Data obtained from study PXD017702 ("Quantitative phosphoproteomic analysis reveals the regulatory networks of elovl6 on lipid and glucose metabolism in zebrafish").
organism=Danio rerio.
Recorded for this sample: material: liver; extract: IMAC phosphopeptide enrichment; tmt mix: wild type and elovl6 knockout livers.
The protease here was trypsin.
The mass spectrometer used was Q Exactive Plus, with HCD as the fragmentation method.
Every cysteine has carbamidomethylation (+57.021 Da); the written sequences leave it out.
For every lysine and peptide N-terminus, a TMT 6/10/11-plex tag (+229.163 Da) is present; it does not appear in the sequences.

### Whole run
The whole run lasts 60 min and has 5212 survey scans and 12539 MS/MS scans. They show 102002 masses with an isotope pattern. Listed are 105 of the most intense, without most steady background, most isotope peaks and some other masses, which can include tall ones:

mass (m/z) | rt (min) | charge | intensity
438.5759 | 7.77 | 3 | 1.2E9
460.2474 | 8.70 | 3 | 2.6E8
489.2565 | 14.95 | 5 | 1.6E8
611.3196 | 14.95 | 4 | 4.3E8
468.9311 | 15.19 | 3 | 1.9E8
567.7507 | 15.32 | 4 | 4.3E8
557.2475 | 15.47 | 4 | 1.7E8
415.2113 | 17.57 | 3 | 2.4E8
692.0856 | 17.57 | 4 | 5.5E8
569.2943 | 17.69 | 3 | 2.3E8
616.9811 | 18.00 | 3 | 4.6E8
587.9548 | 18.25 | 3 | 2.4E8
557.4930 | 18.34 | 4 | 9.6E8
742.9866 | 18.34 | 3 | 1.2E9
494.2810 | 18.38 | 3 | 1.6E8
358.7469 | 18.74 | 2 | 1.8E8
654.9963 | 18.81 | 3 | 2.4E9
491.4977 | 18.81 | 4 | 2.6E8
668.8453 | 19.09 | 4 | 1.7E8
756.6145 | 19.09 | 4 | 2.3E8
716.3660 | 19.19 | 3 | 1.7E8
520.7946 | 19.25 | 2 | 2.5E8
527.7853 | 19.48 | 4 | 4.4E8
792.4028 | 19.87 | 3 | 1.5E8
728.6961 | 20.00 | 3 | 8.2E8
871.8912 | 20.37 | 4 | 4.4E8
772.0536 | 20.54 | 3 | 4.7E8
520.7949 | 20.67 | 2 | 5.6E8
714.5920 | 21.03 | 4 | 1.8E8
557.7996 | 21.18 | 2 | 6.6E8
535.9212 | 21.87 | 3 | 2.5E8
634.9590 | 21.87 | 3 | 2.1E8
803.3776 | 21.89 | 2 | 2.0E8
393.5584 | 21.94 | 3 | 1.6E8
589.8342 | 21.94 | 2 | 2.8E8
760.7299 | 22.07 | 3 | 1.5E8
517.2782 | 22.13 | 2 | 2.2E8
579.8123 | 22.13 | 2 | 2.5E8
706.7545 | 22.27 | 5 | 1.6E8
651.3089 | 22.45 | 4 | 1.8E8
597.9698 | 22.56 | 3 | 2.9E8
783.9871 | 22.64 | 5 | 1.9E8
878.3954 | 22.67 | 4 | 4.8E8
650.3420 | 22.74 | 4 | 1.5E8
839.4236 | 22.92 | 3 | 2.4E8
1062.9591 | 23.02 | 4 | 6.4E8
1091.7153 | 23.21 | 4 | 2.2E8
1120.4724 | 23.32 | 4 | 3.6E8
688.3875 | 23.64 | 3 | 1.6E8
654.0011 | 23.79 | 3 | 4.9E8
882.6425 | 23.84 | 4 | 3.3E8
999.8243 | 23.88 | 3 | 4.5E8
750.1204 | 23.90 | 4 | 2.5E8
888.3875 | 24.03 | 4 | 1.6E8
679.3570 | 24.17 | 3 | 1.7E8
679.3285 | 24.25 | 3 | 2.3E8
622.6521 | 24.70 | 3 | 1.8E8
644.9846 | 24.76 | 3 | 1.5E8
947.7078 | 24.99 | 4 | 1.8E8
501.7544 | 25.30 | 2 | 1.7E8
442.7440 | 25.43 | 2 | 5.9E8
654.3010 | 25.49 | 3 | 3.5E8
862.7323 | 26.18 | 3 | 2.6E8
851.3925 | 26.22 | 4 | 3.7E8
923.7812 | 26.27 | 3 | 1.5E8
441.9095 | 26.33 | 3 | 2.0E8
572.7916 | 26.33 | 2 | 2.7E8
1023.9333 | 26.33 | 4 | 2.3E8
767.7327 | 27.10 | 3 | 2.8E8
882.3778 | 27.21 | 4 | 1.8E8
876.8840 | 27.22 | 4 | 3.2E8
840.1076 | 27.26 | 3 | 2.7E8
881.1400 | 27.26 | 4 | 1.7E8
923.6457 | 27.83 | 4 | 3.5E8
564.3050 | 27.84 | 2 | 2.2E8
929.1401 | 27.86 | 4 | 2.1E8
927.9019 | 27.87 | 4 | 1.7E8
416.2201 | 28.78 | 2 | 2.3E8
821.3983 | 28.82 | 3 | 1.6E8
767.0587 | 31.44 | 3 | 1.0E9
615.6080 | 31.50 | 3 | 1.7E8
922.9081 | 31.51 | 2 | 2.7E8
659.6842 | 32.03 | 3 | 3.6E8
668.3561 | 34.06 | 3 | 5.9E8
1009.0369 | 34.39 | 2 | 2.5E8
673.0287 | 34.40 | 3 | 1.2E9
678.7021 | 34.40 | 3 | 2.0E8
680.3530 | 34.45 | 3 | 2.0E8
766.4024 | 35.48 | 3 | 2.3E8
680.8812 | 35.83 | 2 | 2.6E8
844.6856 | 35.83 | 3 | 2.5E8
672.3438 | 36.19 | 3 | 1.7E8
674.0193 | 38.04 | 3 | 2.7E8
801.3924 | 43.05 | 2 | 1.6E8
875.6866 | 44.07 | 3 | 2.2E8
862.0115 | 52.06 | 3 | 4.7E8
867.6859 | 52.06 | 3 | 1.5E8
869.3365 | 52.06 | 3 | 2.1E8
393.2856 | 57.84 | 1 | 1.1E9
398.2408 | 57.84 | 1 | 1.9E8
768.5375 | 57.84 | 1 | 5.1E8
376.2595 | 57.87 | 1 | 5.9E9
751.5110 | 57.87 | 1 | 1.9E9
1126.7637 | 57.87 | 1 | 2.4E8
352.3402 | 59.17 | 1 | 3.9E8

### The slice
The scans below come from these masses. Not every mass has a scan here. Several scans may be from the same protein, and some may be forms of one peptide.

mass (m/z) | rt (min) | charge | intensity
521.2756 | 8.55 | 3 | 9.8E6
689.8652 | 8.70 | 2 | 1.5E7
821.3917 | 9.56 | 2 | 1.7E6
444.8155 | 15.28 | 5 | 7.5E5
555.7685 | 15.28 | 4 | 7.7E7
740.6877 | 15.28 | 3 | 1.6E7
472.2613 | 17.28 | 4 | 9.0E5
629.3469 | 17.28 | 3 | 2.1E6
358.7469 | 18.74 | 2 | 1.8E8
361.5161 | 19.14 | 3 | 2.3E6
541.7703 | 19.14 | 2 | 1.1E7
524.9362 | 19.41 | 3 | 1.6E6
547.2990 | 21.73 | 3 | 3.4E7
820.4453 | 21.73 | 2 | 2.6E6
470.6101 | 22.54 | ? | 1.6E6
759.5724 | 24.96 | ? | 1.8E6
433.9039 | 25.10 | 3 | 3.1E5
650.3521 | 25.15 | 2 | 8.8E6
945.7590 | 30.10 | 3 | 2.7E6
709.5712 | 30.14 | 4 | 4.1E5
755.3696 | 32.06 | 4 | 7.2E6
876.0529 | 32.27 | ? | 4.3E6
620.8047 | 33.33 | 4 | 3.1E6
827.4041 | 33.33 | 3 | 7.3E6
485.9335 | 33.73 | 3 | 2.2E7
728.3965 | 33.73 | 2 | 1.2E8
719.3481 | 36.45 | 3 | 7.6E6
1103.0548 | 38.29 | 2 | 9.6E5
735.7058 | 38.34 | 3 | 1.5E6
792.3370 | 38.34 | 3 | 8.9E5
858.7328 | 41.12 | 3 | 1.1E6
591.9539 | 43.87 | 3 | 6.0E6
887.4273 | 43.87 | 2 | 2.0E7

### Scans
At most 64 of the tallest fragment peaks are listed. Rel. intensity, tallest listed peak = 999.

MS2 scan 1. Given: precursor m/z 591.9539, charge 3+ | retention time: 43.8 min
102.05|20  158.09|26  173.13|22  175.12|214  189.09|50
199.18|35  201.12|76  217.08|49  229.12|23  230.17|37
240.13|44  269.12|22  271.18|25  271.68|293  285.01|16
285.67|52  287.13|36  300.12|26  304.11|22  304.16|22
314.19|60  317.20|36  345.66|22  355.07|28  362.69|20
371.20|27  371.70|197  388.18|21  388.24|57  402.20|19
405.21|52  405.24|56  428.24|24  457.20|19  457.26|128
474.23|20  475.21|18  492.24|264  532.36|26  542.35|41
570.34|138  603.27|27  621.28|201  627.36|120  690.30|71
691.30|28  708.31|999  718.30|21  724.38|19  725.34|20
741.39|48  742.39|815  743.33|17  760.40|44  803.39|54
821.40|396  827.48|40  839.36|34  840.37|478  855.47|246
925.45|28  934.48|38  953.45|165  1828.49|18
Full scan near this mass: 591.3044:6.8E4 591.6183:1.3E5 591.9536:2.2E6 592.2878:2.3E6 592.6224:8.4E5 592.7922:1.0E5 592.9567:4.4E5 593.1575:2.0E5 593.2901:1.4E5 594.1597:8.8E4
Fragment annotation: 175.12 y1; 304.16 y2; 405.21 y3; 492.24 y4; 621.28 y5; 708.31 y6; 821.40 y7; 934.48 y8; 317.20 b1; 388.24 b2; 725.34 b5; 840.37 b6; 953.45 b7; 158.09 y1-NH3; 287.13 y2-NH3; 388.18 y3-NH3; 474.23 y4-H2O; 475.21 y4-NH3; 603.27 y5-H2O; 690.30 y6-H2O; 345.66 y6-H2O(2+); 803.39 y7-H2O; 402.20 y7-H2O(2+); 457.26 b3-H3PO4; 570.34 b4-H3PO4; 627.36 b5-H3PO4; 742.39 b6-H3PO4; 855.47 b7-H3PO4; 925.45 a7; 173.13 internal-LS-CO; 189.09 internal-ST; 201.12 internal-LS; 217.08 internal-SE; 229.12 internal-DL; 304.11 internal-SES; 102.05 imm. E; 230.17 whole tag
Putative peptide: SAS[Phospho]LGDLLSESTER
Match probability: 99%
Protein: Pleckstrin homology domain-containing family O member 2 (plekho2, A0ACD6B5N8)

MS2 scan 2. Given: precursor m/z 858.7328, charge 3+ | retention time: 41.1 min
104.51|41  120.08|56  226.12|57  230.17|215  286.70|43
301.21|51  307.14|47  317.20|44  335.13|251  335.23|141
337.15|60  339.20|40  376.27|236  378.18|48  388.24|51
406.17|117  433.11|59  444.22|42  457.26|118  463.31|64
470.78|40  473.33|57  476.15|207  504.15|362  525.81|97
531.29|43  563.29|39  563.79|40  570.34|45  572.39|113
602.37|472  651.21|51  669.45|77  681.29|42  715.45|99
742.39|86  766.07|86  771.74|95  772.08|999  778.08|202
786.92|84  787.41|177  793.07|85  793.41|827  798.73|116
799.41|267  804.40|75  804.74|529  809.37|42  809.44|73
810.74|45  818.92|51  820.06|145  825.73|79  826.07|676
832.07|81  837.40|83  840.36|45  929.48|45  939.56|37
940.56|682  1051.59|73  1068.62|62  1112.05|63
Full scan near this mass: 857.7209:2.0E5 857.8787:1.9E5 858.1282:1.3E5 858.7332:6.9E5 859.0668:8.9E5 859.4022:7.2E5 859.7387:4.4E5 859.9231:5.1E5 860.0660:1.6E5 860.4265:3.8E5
Against scan 1, the neutral mass is about 800.34 Da heavier. The peaks in common include scan 1's b1, b2 and b6.
Fragment annotation: 376.27 y1; 463.31 y2; 563.29 y7(2+); 317.20 b1; 388.24 b2; 840.36 b6; 531.29 y7-CH4SO(2+); 818.92 y12-H3PO4(2+); 457.26 b3-H3PO4; 570.34 b4-H3PO4; 742.39 b6-H3PO4; 826.07 parent-H3PO4(3+); 837.40 parent-CH4SO(3+); 230.17 whole tag; 563.79 y7(2+) isotope
Putative peptide: SAS[Phospho]LGDLLS[Phospho]ESTERM[Oxidation]ESK
Match probability: 50%
Other contenders: SAS[Phospho]LGDLLSES[Phospho]TERM[Oxidation]ESK [30%]; SAS[Phospho]LGDLLSEST[Phospho]ERM[Oxidation]ESK [5%]
Protein: Pleckstrin homology domain-containing family O member 2 (plekho2, A0ACD6B5N8)

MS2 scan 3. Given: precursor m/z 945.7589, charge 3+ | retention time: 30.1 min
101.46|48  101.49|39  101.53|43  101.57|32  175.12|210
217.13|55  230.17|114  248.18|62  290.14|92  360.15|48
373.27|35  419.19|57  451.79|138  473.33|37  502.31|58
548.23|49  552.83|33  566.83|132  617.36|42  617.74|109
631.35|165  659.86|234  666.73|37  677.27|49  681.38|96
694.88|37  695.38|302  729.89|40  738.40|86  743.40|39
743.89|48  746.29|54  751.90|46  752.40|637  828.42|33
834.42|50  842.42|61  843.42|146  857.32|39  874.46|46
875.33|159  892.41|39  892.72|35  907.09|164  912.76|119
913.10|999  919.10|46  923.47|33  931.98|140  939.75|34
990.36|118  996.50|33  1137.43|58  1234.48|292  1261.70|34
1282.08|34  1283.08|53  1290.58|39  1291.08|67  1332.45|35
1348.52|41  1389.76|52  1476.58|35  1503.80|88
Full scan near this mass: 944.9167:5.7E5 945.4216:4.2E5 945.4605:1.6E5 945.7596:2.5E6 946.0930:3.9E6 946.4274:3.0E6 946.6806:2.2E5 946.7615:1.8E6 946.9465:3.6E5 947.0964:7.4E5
Fragment annotation: 175.12 y1; 290.14 y2; 419.19 y3; 548.23 y4; 677.27 y5; 1332.45 y10; 666.73 y10(2+); 451.79 b4(2+); 502.31 b5(2+); 566.83 b6(2+); 1261.70 b7; 631.35 b7(2+); 659.86 b8(2+); 1389.76 b9; 695.38 b9(2+); 1503.80 b10; 752.40 b10(2+); 874.46 b12(2+); 931.98 b13(2+); 996.50 b14(2+); 746.29 y6-H3PO4; 875.33 y7-H3PO4; 990.36 y8-H3PO4; 1137.43 y9-H3PO4; 1234.48 y10-H3PO4; 617.74 y10-H3PO4(2+); 1348.52 y11-H3PO4; 1476.58 y13-H3PO4; 743.40 b10-H2O(2+); 743.89 b10-NH3(2+); 923.47 b13-NH3(2+); 1282.08 b19-H3PO4(2+); 913.10 parent-H3PO4(3+); 939.75 parent-H2O(3+); 360.15 internal-PFD; 230.17 whole tag
Putative peptide: SKVETEEGANPFDES[Phospho]EEEDR
Match probability: 99%
Protein: MICAL-like protein 1 isoform X1 (micall1a, A0ACD6B5P6)

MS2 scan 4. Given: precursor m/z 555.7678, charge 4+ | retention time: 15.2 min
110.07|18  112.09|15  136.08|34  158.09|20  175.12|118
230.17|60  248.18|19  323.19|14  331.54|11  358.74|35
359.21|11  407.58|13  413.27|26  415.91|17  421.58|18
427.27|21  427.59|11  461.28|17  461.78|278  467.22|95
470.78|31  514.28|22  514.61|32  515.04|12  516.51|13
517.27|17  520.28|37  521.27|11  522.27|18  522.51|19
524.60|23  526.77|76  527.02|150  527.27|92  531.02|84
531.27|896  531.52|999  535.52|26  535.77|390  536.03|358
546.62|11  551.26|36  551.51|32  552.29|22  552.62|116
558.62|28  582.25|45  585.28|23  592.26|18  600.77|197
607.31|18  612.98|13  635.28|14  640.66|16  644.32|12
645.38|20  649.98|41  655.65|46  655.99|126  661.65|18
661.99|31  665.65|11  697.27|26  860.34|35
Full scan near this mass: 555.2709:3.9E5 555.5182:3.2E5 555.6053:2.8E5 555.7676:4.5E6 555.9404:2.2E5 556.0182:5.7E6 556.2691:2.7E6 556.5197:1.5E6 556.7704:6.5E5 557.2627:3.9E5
Fragment annotation: 175.12 y1; 467.22 y3; 582.25 y4; 697.27 y5; 860.34 y6; 600.77 y9(2+); 359.21 b1; 358.74 b2(2+); 427.27 b3(2+); 585.28 b10(3+); 158.09 y1-NH3; 592.26 y9-NH3(2+); 635.28 y10-H3PO4(2+); 461.78 b4-H3PO4(2+); 531.27 parent-H3PO4(4+); 551.26 parent-H2O(4+); 551.51 parent-NH3(4+); 110.07 imm. H; 112.09 imm. R-NH3; 136.08 imm. Y; 230.17 whole tag; 531.52 parent-H3PO4(4+) isotope
Putative peptide: EKHS[Phospho]PSRYDDYER
Match probability: 98%
Protein: Serine/arginine-rich splicing factor 12 isoform X1 (srsf10a, A0AC58HIA3)

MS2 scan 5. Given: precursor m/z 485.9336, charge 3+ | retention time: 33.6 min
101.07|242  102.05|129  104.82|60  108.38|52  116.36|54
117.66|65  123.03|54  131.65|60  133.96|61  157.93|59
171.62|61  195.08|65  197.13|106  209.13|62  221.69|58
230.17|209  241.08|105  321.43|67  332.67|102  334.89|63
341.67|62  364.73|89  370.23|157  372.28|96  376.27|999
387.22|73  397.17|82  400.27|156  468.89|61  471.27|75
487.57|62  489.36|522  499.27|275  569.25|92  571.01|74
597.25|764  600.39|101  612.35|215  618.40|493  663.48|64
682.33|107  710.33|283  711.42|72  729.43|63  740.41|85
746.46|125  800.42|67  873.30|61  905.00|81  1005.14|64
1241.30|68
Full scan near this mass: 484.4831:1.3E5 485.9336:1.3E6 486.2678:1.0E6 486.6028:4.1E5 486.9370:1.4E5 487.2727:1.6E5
Fragment annotation: 376.27 y1; 489.36 y2; 618.40 y3; 746.46 y4; 397.17 b1; 597.25 b3; 710.33 b4; 600.39 y3-H2O; 729.43 y4-NH3; 364.73 y4-H2O(2+); 370.23 b2-H3PO4; 499.27 b3-H3PO4; 612.35 b4-H3PO4; 740.41 b5-H3PO4; 569.25 a3; 682.33 a4; 101.07 imm. Q; 102.05 imm. E; 230.17 whole tag
Putative peptide: S[Phospho]AEIQELK
Match probability: 99%
Protein: LSM14A mRNA processing body assembly factor b isoform X1 (lsm14ab, A0A0R4IVM1)

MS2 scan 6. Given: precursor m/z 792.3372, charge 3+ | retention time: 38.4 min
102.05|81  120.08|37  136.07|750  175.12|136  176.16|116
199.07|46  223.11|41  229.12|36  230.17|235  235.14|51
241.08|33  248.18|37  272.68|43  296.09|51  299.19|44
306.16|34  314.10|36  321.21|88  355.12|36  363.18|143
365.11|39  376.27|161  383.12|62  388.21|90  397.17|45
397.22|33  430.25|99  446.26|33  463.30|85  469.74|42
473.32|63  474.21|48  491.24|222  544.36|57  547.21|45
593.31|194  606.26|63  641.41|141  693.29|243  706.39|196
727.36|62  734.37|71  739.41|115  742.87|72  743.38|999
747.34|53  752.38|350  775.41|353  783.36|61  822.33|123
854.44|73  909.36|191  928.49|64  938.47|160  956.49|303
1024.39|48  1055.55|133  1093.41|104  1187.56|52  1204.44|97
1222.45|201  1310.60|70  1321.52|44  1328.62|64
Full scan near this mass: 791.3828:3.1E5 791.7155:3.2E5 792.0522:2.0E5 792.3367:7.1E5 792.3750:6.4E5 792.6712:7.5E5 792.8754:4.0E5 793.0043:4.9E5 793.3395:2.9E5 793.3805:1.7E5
Fragment annotation: 175.12 y1; 306.16 y2; 363.18 y3; 491.24 y4; 606.26 y5; 693.29 y6; 822.33 y7; 909.36 y8; 1024.39 y9; 430.25 b2; 593.31 b3; 706.39 b4; 956.49 b6; 1055.55 b7; 474.21 y4-NH3; 1093.41 y10-H3PO4; 547.21 y10-H3PO4(2+); 1222.45 y11-H3PO4; 1321.52 y12-H3PO4; 775.41 b5-H2O; 938.47 b6-H2O; 928.49 a6; 229.12 internal-VE; 102.05 imm. E; 136.07 imm. Y; 230.17 whole tag
Putative peptide: AEYLSYVES[Phospho]DSESDQGMR
Match probability: 99%
Protein: Cytochrome P450 4V2 (cyp4v2a, A0JMQ6)

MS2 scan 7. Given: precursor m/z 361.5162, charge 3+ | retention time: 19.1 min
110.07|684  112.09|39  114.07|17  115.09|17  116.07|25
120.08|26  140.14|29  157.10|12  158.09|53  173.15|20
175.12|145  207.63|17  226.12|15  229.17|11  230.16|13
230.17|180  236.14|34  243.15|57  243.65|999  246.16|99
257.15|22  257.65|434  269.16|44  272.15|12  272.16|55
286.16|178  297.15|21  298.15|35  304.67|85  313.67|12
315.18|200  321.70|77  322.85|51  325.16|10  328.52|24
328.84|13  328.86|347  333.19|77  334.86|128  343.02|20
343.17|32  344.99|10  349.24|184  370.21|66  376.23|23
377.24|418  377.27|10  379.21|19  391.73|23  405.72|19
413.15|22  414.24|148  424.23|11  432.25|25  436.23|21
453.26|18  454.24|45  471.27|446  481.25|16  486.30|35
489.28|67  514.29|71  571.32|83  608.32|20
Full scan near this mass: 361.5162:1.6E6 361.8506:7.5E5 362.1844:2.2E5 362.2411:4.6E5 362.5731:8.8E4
Fragment annotation: 175.12 y1; 246.16 y2; 413.15 y3; 377.24 b1; 514.29 b2; 257.65 b2(2+); 571.32 b3; 286.16 b3(2+); 158.09 y1-NH3; 315.18 y3-H3PO4; 414.24 y4-H3PO4; 207.63 y4-H3PO4(2+); 471.27 y5-H3PO4; 236.14 y5-H3PO4(2+); 608.32 y6-H3PO4; 304.67 y6-H3PO4(2+); 370.21 b5-H3PO4(2+); 405.72 b6-H3PO4(2+); 349.24 a1; 486.30 a2; 328.86 parent-H3PO4(3+); 157.10 internal-GV; 110.07 imm. H; 112.09 imm. R-NH3; 120.08 imm. F; 230.17 whole tag
Putative peptide: FHGVS[Phospho]AR
Match probability: 99%
Protein: Protein-glutamine gamma-glutamyltransferase K (tgm1l1, A0A2R8QKL9)

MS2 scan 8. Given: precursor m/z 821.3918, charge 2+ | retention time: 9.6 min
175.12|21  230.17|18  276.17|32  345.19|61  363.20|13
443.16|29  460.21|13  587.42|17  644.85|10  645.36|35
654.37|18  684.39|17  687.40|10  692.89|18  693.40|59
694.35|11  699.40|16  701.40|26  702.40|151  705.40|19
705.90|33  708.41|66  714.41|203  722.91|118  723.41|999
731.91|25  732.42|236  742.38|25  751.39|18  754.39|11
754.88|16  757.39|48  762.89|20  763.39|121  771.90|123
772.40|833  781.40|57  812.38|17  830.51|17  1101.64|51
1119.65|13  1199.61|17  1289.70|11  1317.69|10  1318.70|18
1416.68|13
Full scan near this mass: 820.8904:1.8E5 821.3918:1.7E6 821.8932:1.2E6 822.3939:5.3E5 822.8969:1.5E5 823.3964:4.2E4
Fragment annotation: 175.12 y1; 276.17 y2; 443.16 y3; 587.42 b1; 1199.61 b6; 345.19 y3-H3PO4; 460.21 y4-H3PO4; 830.51 b4-H3PO4; 1101.64 b6-H3PO4; 772.40 parent-H3PO4(2+); 812.38 parent-H2O(2+); 230.17 whole tag
Putative peptide: KS[Phospho]SSRDS[Phospho]TR
Match probability: 40%
Other contenders: KSS[Phospho]SRDS[Phospho]TR [30%]; KSSS[Phospho]RDS[Phospho]TR [25%]
Protein: Programmed cell death protein 4 (pdcd4a, F1QBM2)

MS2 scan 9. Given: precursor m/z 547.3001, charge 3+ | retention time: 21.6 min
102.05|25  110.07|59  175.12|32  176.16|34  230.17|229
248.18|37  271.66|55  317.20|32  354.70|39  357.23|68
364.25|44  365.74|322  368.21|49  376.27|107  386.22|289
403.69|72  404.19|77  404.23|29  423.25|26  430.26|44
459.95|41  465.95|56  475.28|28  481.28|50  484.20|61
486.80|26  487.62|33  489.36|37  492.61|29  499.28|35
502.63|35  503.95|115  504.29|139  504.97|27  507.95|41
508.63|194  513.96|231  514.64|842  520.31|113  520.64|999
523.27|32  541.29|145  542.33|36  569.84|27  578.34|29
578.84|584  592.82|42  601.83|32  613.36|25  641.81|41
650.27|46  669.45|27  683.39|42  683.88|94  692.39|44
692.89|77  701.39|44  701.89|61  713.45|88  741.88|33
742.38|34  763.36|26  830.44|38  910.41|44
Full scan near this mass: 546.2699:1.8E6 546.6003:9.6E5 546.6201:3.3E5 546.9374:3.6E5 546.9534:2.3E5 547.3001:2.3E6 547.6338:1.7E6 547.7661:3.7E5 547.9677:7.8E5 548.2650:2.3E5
Fragment annotation: 376.27 y1; 365.74 y4(2+); 430.26 y5(2+); 486.80 y6(2+); 578.84 y8(2+); 317.20 b1; 484.20 b2; 910.41 b6; 713.45 y4-NH3; 357.23 y4-NH3(2+); 569.84 y8-H2O(2+); 613.36 y9-H3PO4(2+); 386.22 b2-H3PO4; 650.27 b4-H2O; 683.39 b5-H3PO4; 763.36 b5-H2O; 514.64 parent-H3PO4(3+); 541.29 parent-H2O(3+); 102.05 imm. E; 230.17 whole tag
Putative peptide: SS[Phospho]PSLEPTRK
Match probability: 98%
Protein: LSM14A mRNA processing body assembly factor b isoform X1 (lsm14ab, A0A0R4IVM1)

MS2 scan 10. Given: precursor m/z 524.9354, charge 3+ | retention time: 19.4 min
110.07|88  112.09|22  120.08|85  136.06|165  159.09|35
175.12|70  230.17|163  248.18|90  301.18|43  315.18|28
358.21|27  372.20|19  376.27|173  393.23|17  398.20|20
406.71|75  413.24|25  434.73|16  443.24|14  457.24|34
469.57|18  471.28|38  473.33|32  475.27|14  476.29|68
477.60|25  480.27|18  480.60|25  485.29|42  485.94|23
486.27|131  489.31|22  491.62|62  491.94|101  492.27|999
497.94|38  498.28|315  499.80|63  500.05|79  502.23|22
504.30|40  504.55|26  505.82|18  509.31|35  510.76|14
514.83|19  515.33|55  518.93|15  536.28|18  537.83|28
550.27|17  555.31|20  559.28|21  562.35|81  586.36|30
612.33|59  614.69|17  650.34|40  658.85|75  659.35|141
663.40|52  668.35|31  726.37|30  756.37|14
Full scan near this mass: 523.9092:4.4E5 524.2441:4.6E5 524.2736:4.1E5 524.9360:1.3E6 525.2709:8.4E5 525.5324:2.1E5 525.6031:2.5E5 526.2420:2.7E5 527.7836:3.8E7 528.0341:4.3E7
Fragment annotation: 376.27 y1; 562.35 y2; 663.40 y3; 315.18 b3(2+); 372.20 b4(2+); 612.33 b3-NH3; 726.37 b4-NH3; 406.71 b5-H3PO4(2+); 457.24 b6-H3PO4(2+); 550.27 b7-H3PO4(2+); 492.27 parent-H3PO4(3+); 518.93 parent-H2O(3+); 112.09 imm. R-NH3; 159.09 imm. W; 230.17 whole tag
Putative peptide: NRENS[Phospho]TWK
Match probability: 99%
Protein: Metadherin a (mtdha, A0A2R8QJH1)

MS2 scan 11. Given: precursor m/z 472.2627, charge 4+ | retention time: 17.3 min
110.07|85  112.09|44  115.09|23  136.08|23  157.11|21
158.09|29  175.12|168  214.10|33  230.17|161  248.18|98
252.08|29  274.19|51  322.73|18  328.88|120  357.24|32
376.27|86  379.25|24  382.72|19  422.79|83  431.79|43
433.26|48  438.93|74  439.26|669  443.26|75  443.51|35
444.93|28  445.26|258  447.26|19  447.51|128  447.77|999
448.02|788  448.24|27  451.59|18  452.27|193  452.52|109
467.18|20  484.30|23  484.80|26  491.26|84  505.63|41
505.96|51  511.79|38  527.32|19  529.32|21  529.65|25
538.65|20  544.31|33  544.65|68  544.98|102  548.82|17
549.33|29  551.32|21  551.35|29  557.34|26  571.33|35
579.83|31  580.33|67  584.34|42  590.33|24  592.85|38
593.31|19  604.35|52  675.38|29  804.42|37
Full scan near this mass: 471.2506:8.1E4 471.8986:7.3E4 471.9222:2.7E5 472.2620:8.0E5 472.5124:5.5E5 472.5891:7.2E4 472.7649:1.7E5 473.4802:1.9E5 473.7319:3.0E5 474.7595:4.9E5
Fragment annotation: 175.12 y1; 274.19 y2; 491.26 b3; 604.35 b4; 675.38 b5; 804.42 b6; 157.11 y1-H2O; 158.09 y1-NH3; 557.34 y7-H3PO4(2+); 592.85 y8-H3PO4(2+); 447.77 parent-H3PO4(4+); 112.09 imm. R-NH3; 230.17 whole tag; 448.02 parent-H3PO4(4+) isotope
Putative peptide: SSSLAEQRKS[Phospho]VR
Match probability: 99%
Protein: Target of Myb1 membrane trafficking protein-like isoform X1 (LOC141386149, A0AC58JSU0)

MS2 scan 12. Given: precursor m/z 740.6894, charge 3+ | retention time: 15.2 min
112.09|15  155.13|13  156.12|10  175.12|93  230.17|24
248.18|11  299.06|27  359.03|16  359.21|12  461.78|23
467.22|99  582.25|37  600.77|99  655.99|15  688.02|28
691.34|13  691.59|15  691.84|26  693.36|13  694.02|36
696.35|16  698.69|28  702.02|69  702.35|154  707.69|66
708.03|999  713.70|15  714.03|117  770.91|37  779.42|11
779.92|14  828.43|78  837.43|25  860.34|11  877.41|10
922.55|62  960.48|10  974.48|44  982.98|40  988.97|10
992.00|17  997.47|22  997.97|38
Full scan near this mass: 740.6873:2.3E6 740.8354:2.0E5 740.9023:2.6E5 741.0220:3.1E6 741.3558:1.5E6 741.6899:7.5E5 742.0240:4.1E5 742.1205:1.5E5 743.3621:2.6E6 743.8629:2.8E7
Same neutral mass as scan 4, in a different charge state and at about the same time. The peaks in common include scan 4's b1, y1, y3, y4, y6 and y9(2+).
Fragment annotation: 175.12 y1; 467.22 y3; 582.25 y4; 860.34 y6; 600.77 y9(2+); 359.21 b1; 877.41 b10(2+); 922.55 b4-H3PO4; 461.78 b4-H3PO4(2+); 770.91 b9-H3PO4(2+); 828.43 b10-H3PO4(2+); 974.48 b12-H3PO4(2+); 708.03 parent-H3PO4(3+); 112.09 imm. R-NH3; 230.17 whole tag
Putative peptide: EKHS[Phospho]PSRYDDYER
Match probability: 99%
Protein: Serine/arginine-rich splicing factor 12 isoform X1 (srsf10a, A0AC58HIA3)

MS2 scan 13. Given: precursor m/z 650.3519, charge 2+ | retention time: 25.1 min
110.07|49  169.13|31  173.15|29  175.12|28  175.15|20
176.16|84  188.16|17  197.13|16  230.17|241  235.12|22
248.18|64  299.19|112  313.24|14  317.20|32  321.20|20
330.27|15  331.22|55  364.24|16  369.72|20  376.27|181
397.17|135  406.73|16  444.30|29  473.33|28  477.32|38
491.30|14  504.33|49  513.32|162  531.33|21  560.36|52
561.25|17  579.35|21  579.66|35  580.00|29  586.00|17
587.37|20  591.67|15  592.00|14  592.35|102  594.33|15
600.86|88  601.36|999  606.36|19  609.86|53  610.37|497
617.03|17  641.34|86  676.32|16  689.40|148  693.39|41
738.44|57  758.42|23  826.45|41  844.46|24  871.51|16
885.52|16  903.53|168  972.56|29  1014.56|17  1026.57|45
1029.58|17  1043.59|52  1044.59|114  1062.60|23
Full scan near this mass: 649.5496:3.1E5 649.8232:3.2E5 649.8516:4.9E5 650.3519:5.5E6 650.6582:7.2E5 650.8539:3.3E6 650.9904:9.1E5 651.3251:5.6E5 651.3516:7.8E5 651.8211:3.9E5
Fragment annotation: 376.27 y1; 477.32 y2; 606.36 y3; 693.39 y4; 903.53 y6; 397.17 b1; 885.52 y6-H2O; 676.32 b4-H2O; 826.45 b6-H3PO4; 601.36 parent-H3PO4(2+); 641.34 parent-H2O(2+); 230.17 whole tag
Putative peptide: S[Phospho]PLSETK
Match probability: 90%
Other contenders: TLS[Phospho]PTDK [5%]
Protein: Zinc finger protein 827 (znf827, A0A8M2B762)

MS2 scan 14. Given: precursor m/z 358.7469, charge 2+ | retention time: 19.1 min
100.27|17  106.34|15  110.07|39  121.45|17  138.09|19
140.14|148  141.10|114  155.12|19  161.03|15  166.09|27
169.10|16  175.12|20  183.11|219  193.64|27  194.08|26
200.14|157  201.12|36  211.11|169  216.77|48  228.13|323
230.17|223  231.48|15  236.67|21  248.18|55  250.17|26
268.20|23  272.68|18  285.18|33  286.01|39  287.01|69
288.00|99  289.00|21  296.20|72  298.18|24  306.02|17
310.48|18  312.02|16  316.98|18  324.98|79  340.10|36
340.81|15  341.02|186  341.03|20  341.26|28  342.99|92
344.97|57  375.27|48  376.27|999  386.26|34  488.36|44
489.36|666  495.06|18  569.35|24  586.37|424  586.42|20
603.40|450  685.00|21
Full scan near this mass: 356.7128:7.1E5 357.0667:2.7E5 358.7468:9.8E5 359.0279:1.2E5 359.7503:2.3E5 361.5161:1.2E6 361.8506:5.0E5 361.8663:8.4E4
Fragment annotation: no ion series assigned
Putative peptide: unassigned

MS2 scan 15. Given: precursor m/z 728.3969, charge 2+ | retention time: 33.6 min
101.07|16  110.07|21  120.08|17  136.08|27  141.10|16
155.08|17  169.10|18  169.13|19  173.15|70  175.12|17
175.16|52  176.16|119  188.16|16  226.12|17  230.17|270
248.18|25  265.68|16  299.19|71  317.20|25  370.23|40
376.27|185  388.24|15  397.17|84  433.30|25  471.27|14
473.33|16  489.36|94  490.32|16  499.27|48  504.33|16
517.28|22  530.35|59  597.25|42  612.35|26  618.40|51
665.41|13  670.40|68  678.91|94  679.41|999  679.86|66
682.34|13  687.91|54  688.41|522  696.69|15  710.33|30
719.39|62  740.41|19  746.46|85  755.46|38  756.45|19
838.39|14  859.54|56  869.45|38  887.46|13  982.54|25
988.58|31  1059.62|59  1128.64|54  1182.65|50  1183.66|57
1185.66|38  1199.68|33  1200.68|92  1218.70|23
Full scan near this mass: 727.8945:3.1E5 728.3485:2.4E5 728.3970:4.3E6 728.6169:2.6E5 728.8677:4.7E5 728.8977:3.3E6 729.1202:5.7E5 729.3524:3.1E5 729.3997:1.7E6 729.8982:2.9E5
The same neutral mass as scan 5, in a different charge state and at about the same time. Shared peaks include scan 5's b1, b3, b4, y1, y2, y3 and y4.
Fragment annotation: 376.27 y1; 489.36 y2; 618.40 y3; 746.46 y4; 859.54 y5; 988.58 y6; 1059.62 y7; 397.17 b1; 597.25 b3; 710.33 b4; 838.39 b5; 370.23 b2-H3PO4; 499.27 b3-H3PO4; 612.35 b4-H3PO4; 740.41 b5-H3PO4; 869.45 b6-H3PO4; 982.54 b7-H3PO4; 682.34 a4; 679.41 parent-H3PO4(2+); 719.39 parent-H2O(2+); 101.07 imm. Q; 230.17 whole tag
Putative peptide: S[Phospho]AEIQELK
Match probability: 99%
Protein: LSM14A mRNA processing body assembly factor b isoform X1 (lsm14ab, A0A0R4IVM1)

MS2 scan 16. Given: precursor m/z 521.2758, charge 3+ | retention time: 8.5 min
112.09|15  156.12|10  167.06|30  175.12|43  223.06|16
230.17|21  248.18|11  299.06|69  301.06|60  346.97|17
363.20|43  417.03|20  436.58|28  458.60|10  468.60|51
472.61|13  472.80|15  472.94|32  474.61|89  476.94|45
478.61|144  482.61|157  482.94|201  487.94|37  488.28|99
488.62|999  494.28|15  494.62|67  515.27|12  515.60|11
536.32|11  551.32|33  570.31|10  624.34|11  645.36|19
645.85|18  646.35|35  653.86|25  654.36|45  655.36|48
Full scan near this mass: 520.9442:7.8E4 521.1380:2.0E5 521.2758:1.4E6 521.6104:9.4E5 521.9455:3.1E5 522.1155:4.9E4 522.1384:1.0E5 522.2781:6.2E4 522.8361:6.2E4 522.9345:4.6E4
Fragment annotation: 175.12 y1; 363.20 y3; 551.32 b6-H3PO4(2+); 645.36 b8-H3PO4(2+); 488.62 parent-H3PO4(3+); 515.27 parent-H2O(3+); 515.60 parent-NH3(3+); 112.09 imm. R-NH3; 230.17 whole tag
Putative peptide: KSSS[Phospho]RDSTR
Match probability: 35%
Other contenders: KS[Phospho]SSRDSTR [30%]; KSS[Phospho]SRDSTR [25%]
Protein: Programmed cell death protein 4 (pdcd4a, F1QBM2)

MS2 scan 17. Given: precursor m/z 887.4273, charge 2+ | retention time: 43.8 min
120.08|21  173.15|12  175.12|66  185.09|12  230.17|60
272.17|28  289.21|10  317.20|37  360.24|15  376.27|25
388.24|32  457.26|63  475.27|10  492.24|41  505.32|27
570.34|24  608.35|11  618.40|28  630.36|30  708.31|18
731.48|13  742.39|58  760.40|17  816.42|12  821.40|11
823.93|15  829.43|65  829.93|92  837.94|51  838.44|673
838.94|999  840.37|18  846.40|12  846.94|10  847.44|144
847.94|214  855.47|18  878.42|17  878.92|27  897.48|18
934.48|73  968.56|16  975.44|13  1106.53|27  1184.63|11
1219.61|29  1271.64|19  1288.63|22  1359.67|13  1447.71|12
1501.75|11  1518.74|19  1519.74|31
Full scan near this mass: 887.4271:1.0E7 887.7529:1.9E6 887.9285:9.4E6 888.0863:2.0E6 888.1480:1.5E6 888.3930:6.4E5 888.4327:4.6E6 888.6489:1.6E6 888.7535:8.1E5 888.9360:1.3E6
Same neutral mass as scan 1, in a different charge state and at about the same time. The peaks in common include scan 1's b1, b2, b6, y1, y4, y6, y7 and y8.
Fragment annotation: 175.12 y1; 492.24 y4; 708.31 y6; 821.40 y7; 934.48 y8; 1106.53 y10; 1219.61 y11; 317.20 b1; 388.24 b2; 840.37 b6; 1288.63 y12-H3PO4; 1359.67 y13-H3PO4; 457.26 b3-H3PO4; 570.34 b4-H3PO4; 742.39 b6-H3PO4; 855.47 b7-H3PO4; 968.56 b8-H3PO4; 1184.63 b10-H3PO4; 1501.75 b13-H3PO4; 289.21 a1; 360.24 a2; 838.44 parent-H3PO4(2+); 878.42 parent-H2O(2+); 230.17 whole tag; 838.94 parent-H3PO4(2+) isotope; 878.92 parent-H2O(2+) isotope
Putative peptide: SAS[Phospho]LGDLLSESTER
Match probability: 99%
Protein: Pleckstrin homology domain-containing family O member 2 (plekho2, A0ACD6B5N8)

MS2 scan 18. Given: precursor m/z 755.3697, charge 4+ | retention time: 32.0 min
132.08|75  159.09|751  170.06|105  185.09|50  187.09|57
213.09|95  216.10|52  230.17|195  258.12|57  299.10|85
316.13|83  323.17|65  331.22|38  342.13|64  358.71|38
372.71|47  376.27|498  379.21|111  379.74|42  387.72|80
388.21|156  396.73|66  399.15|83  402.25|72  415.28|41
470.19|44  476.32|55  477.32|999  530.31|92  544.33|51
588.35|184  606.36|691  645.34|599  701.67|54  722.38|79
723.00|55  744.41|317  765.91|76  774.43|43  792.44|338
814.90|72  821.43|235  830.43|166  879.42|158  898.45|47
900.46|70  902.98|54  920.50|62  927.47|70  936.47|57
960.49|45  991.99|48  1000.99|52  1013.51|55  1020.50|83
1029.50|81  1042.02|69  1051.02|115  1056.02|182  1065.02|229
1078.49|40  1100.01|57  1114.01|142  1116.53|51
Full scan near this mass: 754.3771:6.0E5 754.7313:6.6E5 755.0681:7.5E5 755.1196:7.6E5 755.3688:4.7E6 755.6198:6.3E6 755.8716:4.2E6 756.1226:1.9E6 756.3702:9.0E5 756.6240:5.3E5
Fragment annotation: 376.27 y1; 477.32 y2; 606.36 y3; 792.44 y4; 396.73 y4(2+); 920.50 y6; 902.98 y12(2+); 960.49 y13(2+); 331.22 b1; 402.25 b2; 530.31 b3; 645.34 b4; 744.41 b5; 814.90 b11(2+); 879.42 b12(2+); 1078.49 b16(2+); 1114.01 b17(2+); 588.35 y3-H2O; 774.43 y4-H2O; 387.72 y4-H2O(2+); 388.21 y4-NH3(2+); 900.46 b7-H3PO4; 1116.53 b9-H3PO4; 765.91 b11-H3PO4(2+); 830.43 b12-H3PO4(2+); 936.47 b14-H3PO4(2+); 1000.99 b15-H3PO4(2+); 1029.50 b16-H3PO4(2+); 1065.02 b17-H3PO4(2+); 185.09 internal-PD-CO; 213.09 internal-PD; 258.12 internal-AW; 316.13 internal-WE; 342.13 internal-EPD; 399.15 internal-PDEG; 415.28 internal-GK; 470.19 internal-PDEGA; 544.33 internal-GKE; 159.09 imm. W; 230.17 whole tag
Putative peptide: TAQDVS[Phospho]STDGKEPDEGAWETK
Match probability: 50%
Other contenders: TAQDVSS[Phospho]TDGKEPDEGAWETK [40%]; TAQDVSST[Phospho]DGKEPDEGAWETK [5%]
Protein: Metadherin a (mtdha, A0A2R8QJH1)

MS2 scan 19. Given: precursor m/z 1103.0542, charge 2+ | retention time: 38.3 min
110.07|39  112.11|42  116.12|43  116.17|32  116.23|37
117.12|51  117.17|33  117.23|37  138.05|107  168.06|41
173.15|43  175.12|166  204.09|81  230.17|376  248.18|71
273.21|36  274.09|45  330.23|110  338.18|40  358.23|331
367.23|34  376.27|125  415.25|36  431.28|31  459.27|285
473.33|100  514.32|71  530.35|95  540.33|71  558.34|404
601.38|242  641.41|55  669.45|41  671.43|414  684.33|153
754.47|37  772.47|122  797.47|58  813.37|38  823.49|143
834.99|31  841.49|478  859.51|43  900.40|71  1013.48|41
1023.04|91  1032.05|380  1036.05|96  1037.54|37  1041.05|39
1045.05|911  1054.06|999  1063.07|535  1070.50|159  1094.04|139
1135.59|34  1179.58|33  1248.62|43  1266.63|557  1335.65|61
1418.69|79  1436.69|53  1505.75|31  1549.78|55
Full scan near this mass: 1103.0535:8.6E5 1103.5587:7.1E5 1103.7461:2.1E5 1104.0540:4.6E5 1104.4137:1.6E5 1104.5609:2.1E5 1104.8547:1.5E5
Fragment annotation: 175.12 y1; 338.18 y2; 684.33 y6; 813.37 y7; 900.40 y8; 1013.48 y9; 1070.50 y10; 1266.63 y12; 358.23 b1; 459.27 b2; 558.34 b3; 671.43 b4; 772.47 b5; 1135.59 b8; 1248.62 y12-H2O; 1335.65 y13-H3PO4; 1436.69 y14-H3PO4; 1549.78 y15-H3PO4; 540.33 b3-H2O; 754.47 b5-H2O; 841.49 b6-H3PO4; 330.23 a1; 431.28 a2; 530.35 a3; 1054.06 parent-H3PO4(2+); 1094.04 parent-H2O(2+); 230.17 whole tag
Putative peptide: QTVLTS[Phospho]PVGLSEGSTTYR
Match probability: 99%
Protein: POF1B actin binding protein (pof1b, A0A2R8PYS8)

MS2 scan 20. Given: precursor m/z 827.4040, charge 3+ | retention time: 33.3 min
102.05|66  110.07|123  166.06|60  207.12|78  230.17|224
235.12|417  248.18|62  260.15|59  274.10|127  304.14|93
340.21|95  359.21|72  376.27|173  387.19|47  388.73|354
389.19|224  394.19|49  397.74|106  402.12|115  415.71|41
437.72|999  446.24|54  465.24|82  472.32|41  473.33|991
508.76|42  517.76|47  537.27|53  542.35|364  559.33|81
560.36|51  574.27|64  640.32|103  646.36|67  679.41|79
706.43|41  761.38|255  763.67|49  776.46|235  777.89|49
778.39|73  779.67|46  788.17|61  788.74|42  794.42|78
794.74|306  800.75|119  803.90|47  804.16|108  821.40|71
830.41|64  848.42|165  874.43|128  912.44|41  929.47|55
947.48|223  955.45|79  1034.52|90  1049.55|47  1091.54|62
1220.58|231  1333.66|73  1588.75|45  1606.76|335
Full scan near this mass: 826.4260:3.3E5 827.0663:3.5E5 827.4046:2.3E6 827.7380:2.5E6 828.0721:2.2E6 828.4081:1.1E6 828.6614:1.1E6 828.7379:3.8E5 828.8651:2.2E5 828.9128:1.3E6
Fragment annotation: 376.27 y1; 473.33 y2; 640.32 y3; 389.19 y4(2+); 874.43 y5; 437.72 y5(2+); 574.27 y8(2+); 359.21 b1; 446.24 b2; 559.33 b3; 646.36 b4; 761.38 b5; 848.42 b6; 947.48 b7; 1034.52 b8; 1091.54 b9; 1220.58 b10; 1333.66 b11; 1606.76 b14; 542.35 y3-H3PO4; 679.41 y4-H3PO4; 340.21 y4-H3PO4(2+); 776.46 y5-H3PO4; 388.73 y5-H3PO4(2+); 1049.55 y8-H3PO4; 830.41 b6-H2O; 929.47 b7-H2O; 1588.75 b14-H2O; 955.45 b17-H3PO4(2+); 794.74 parent-H3PO4(3+); 821.40 parent-H2O(3+); 207.12 internal-PH-CO; 235.12 internal-PH; 274.10 internal-SGE; 387.19 internal-SGEL; 402.12 internal-PHS[Phospho]; 102.05 imm. E; 110.07 imm. H; 230.17 whole tag
Putative peptide: ESLSDSVSGELSADPHS[Phospho]PK
Match probability: 99%
Protein: Programmed cell death protein 4 (pdcd4a, F1QBM2)

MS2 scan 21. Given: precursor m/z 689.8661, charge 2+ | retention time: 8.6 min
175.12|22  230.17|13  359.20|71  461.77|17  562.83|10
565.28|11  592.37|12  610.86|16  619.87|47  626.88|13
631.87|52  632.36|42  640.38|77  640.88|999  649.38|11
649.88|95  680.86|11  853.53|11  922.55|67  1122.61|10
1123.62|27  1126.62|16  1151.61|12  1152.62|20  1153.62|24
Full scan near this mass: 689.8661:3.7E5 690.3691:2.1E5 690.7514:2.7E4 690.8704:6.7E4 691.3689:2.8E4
Fragment annotation: 175.12 y1; 359.20 y3; 853.53 b3; 565.28 y5-H3PO4; 922.55 b4-H3PO4; 461.77 b4-H3PO4(2+); 640.88 parent-H3PO4(2+); 680.86 parent-H2O(2+); 230.17 whole tag
Putative peptide: EKHS[Phospho]PSR
Match probability: 55%
Protein: Serine/arginine-rich splicing factor 12 isoform X1 (srsf10a, A0AC58HIA3), if the peptide is right

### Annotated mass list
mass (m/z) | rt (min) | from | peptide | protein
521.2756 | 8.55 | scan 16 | KSSS[Phospho]RDSTR (site uncertain) | pdcd4a
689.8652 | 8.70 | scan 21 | EKHS[Phospho]PSR (uncertain) | srsf10a, if the peptide is right
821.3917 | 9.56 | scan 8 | KS[Phospho]SSRDS[Phospho]TR (site uncertain) | pdcd4a
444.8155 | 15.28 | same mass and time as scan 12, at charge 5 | EKHS[Phospho]PSRYDDYER | srsf10a
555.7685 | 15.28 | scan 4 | EKHS[Phospho]PSRYDDYER | srsf10a
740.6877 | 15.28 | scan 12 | EKHS[Phospho]PSRYDDYER | srsf10a
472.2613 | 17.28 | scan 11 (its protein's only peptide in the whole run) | SSSLAEQRKS[Phospho]VR | Target of Myb1 membrane trafficking protein-like isoform X1 (A0AC58JSU0) (rests on one peptide)
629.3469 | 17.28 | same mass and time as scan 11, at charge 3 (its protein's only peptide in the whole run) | SSSLAEQRKS[Phospho]VR | Target of Myb1 membrane trafficking protein-like isoform X1 (A0AC58JSU0) (rests on one peptide)
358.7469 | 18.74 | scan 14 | no label | -
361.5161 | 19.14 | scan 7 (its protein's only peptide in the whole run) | FHGVS[Phospho]AR | tgm1l1 (rests on one peptide)
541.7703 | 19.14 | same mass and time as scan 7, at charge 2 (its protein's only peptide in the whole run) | FHGVS[Phospho]AR | tgm1l1 (rests on one peptide)
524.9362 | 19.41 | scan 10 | NRENS[Phospho]TWK | mtdha
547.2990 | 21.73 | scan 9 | SS[Phospho]PSLEPTRK | lsm14ab
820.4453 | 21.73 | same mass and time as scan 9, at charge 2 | SS[Phospho]PSLEPTRK | lsm14ab
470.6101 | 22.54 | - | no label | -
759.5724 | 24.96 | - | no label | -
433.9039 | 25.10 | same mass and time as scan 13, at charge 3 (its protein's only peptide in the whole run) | S[Phospho]PLSETK | znf827 (rests on one peptide)
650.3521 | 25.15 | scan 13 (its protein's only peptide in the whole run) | S[Phospho]PLSETK | znf827 (rests on one peptide)
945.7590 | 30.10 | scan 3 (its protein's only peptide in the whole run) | SKVETEEGANPFDES[Phospho]EEEDR | micall1a (rests on one peptide)
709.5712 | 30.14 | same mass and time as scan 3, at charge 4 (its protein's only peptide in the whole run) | SKVETEEGANPFDES[Phospho]EEEDR | micall1a (rests on one peptide)
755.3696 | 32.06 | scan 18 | TAQDVS[Phospho]STDGKEPDEGAWETK (site uncertain) | mtdha
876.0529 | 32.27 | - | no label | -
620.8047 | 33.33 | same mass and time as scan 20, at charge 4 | ESLSDSVSGELSADPHS[Phospho]PK | pdcd4a
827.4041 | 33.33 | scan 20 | ESLSDSVSGELSADPHS[Phospho]PK | pdcd4a
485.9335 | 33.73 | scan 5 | S[Phospho]AEIQELK | lsm14ab
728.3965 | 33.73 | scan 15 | S[Phospho]AEIQELK | lsm14ab
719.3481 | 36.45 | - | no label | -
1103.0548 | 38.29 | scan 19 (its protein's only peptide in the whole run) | QTVLTS[Phospho]PVGLSEGSTTYR | pof1b (rests on one peptide)
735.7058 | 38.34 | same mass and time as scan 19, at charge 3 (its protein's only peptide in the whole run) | QTVLTS[Phospho]PVGLSEGSTTYR | pof1b (rests on one peptide)
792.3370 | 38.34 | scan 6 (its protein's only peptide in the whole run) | AEYLSYVES[Phospho]DSESDQGMR | cyp4v2a (rests on one peptide)
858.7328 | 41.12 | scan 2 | SAS[Phospho]LGDLLS[Phospho]ESTERM[Oxidation]ESK (site uncertain) | plekho2
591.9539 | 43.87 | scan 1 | SAS[Phospho]LGDLLSESTER | plekho2
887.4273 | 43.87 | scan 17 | SAS[Phospho]LGDLLSESTER | plekho2

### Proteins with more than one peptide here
- Scans 1, 2 and 17: 2 peptides of Pleckstrin homology domain-containing family O member 2 (plekho2, A0ACD6B5N8). These scans cover residues 590-607 of its 684 residues.
- Scans 5, 9 and 15: 2 peptides of LSM14A mRNA processing body assembly factor b isoform X1 (lsm14ab, A0A0R4IVM1). These scans cover residues 173-182 and 221-228 of its 479 residues.
- Scans 8, 16 and 20: 2 peptides of Programmed cell death protein 4 (pdcd4a, F1QBM2). These scans cover residues 67-94 of its 467 residues.
- Scans 10 and 18: 2 peptides of Metadherin a (mtdha, A0A2R8QJH1). These scans cover residues 211-231 and 341-348 of its 543 residues.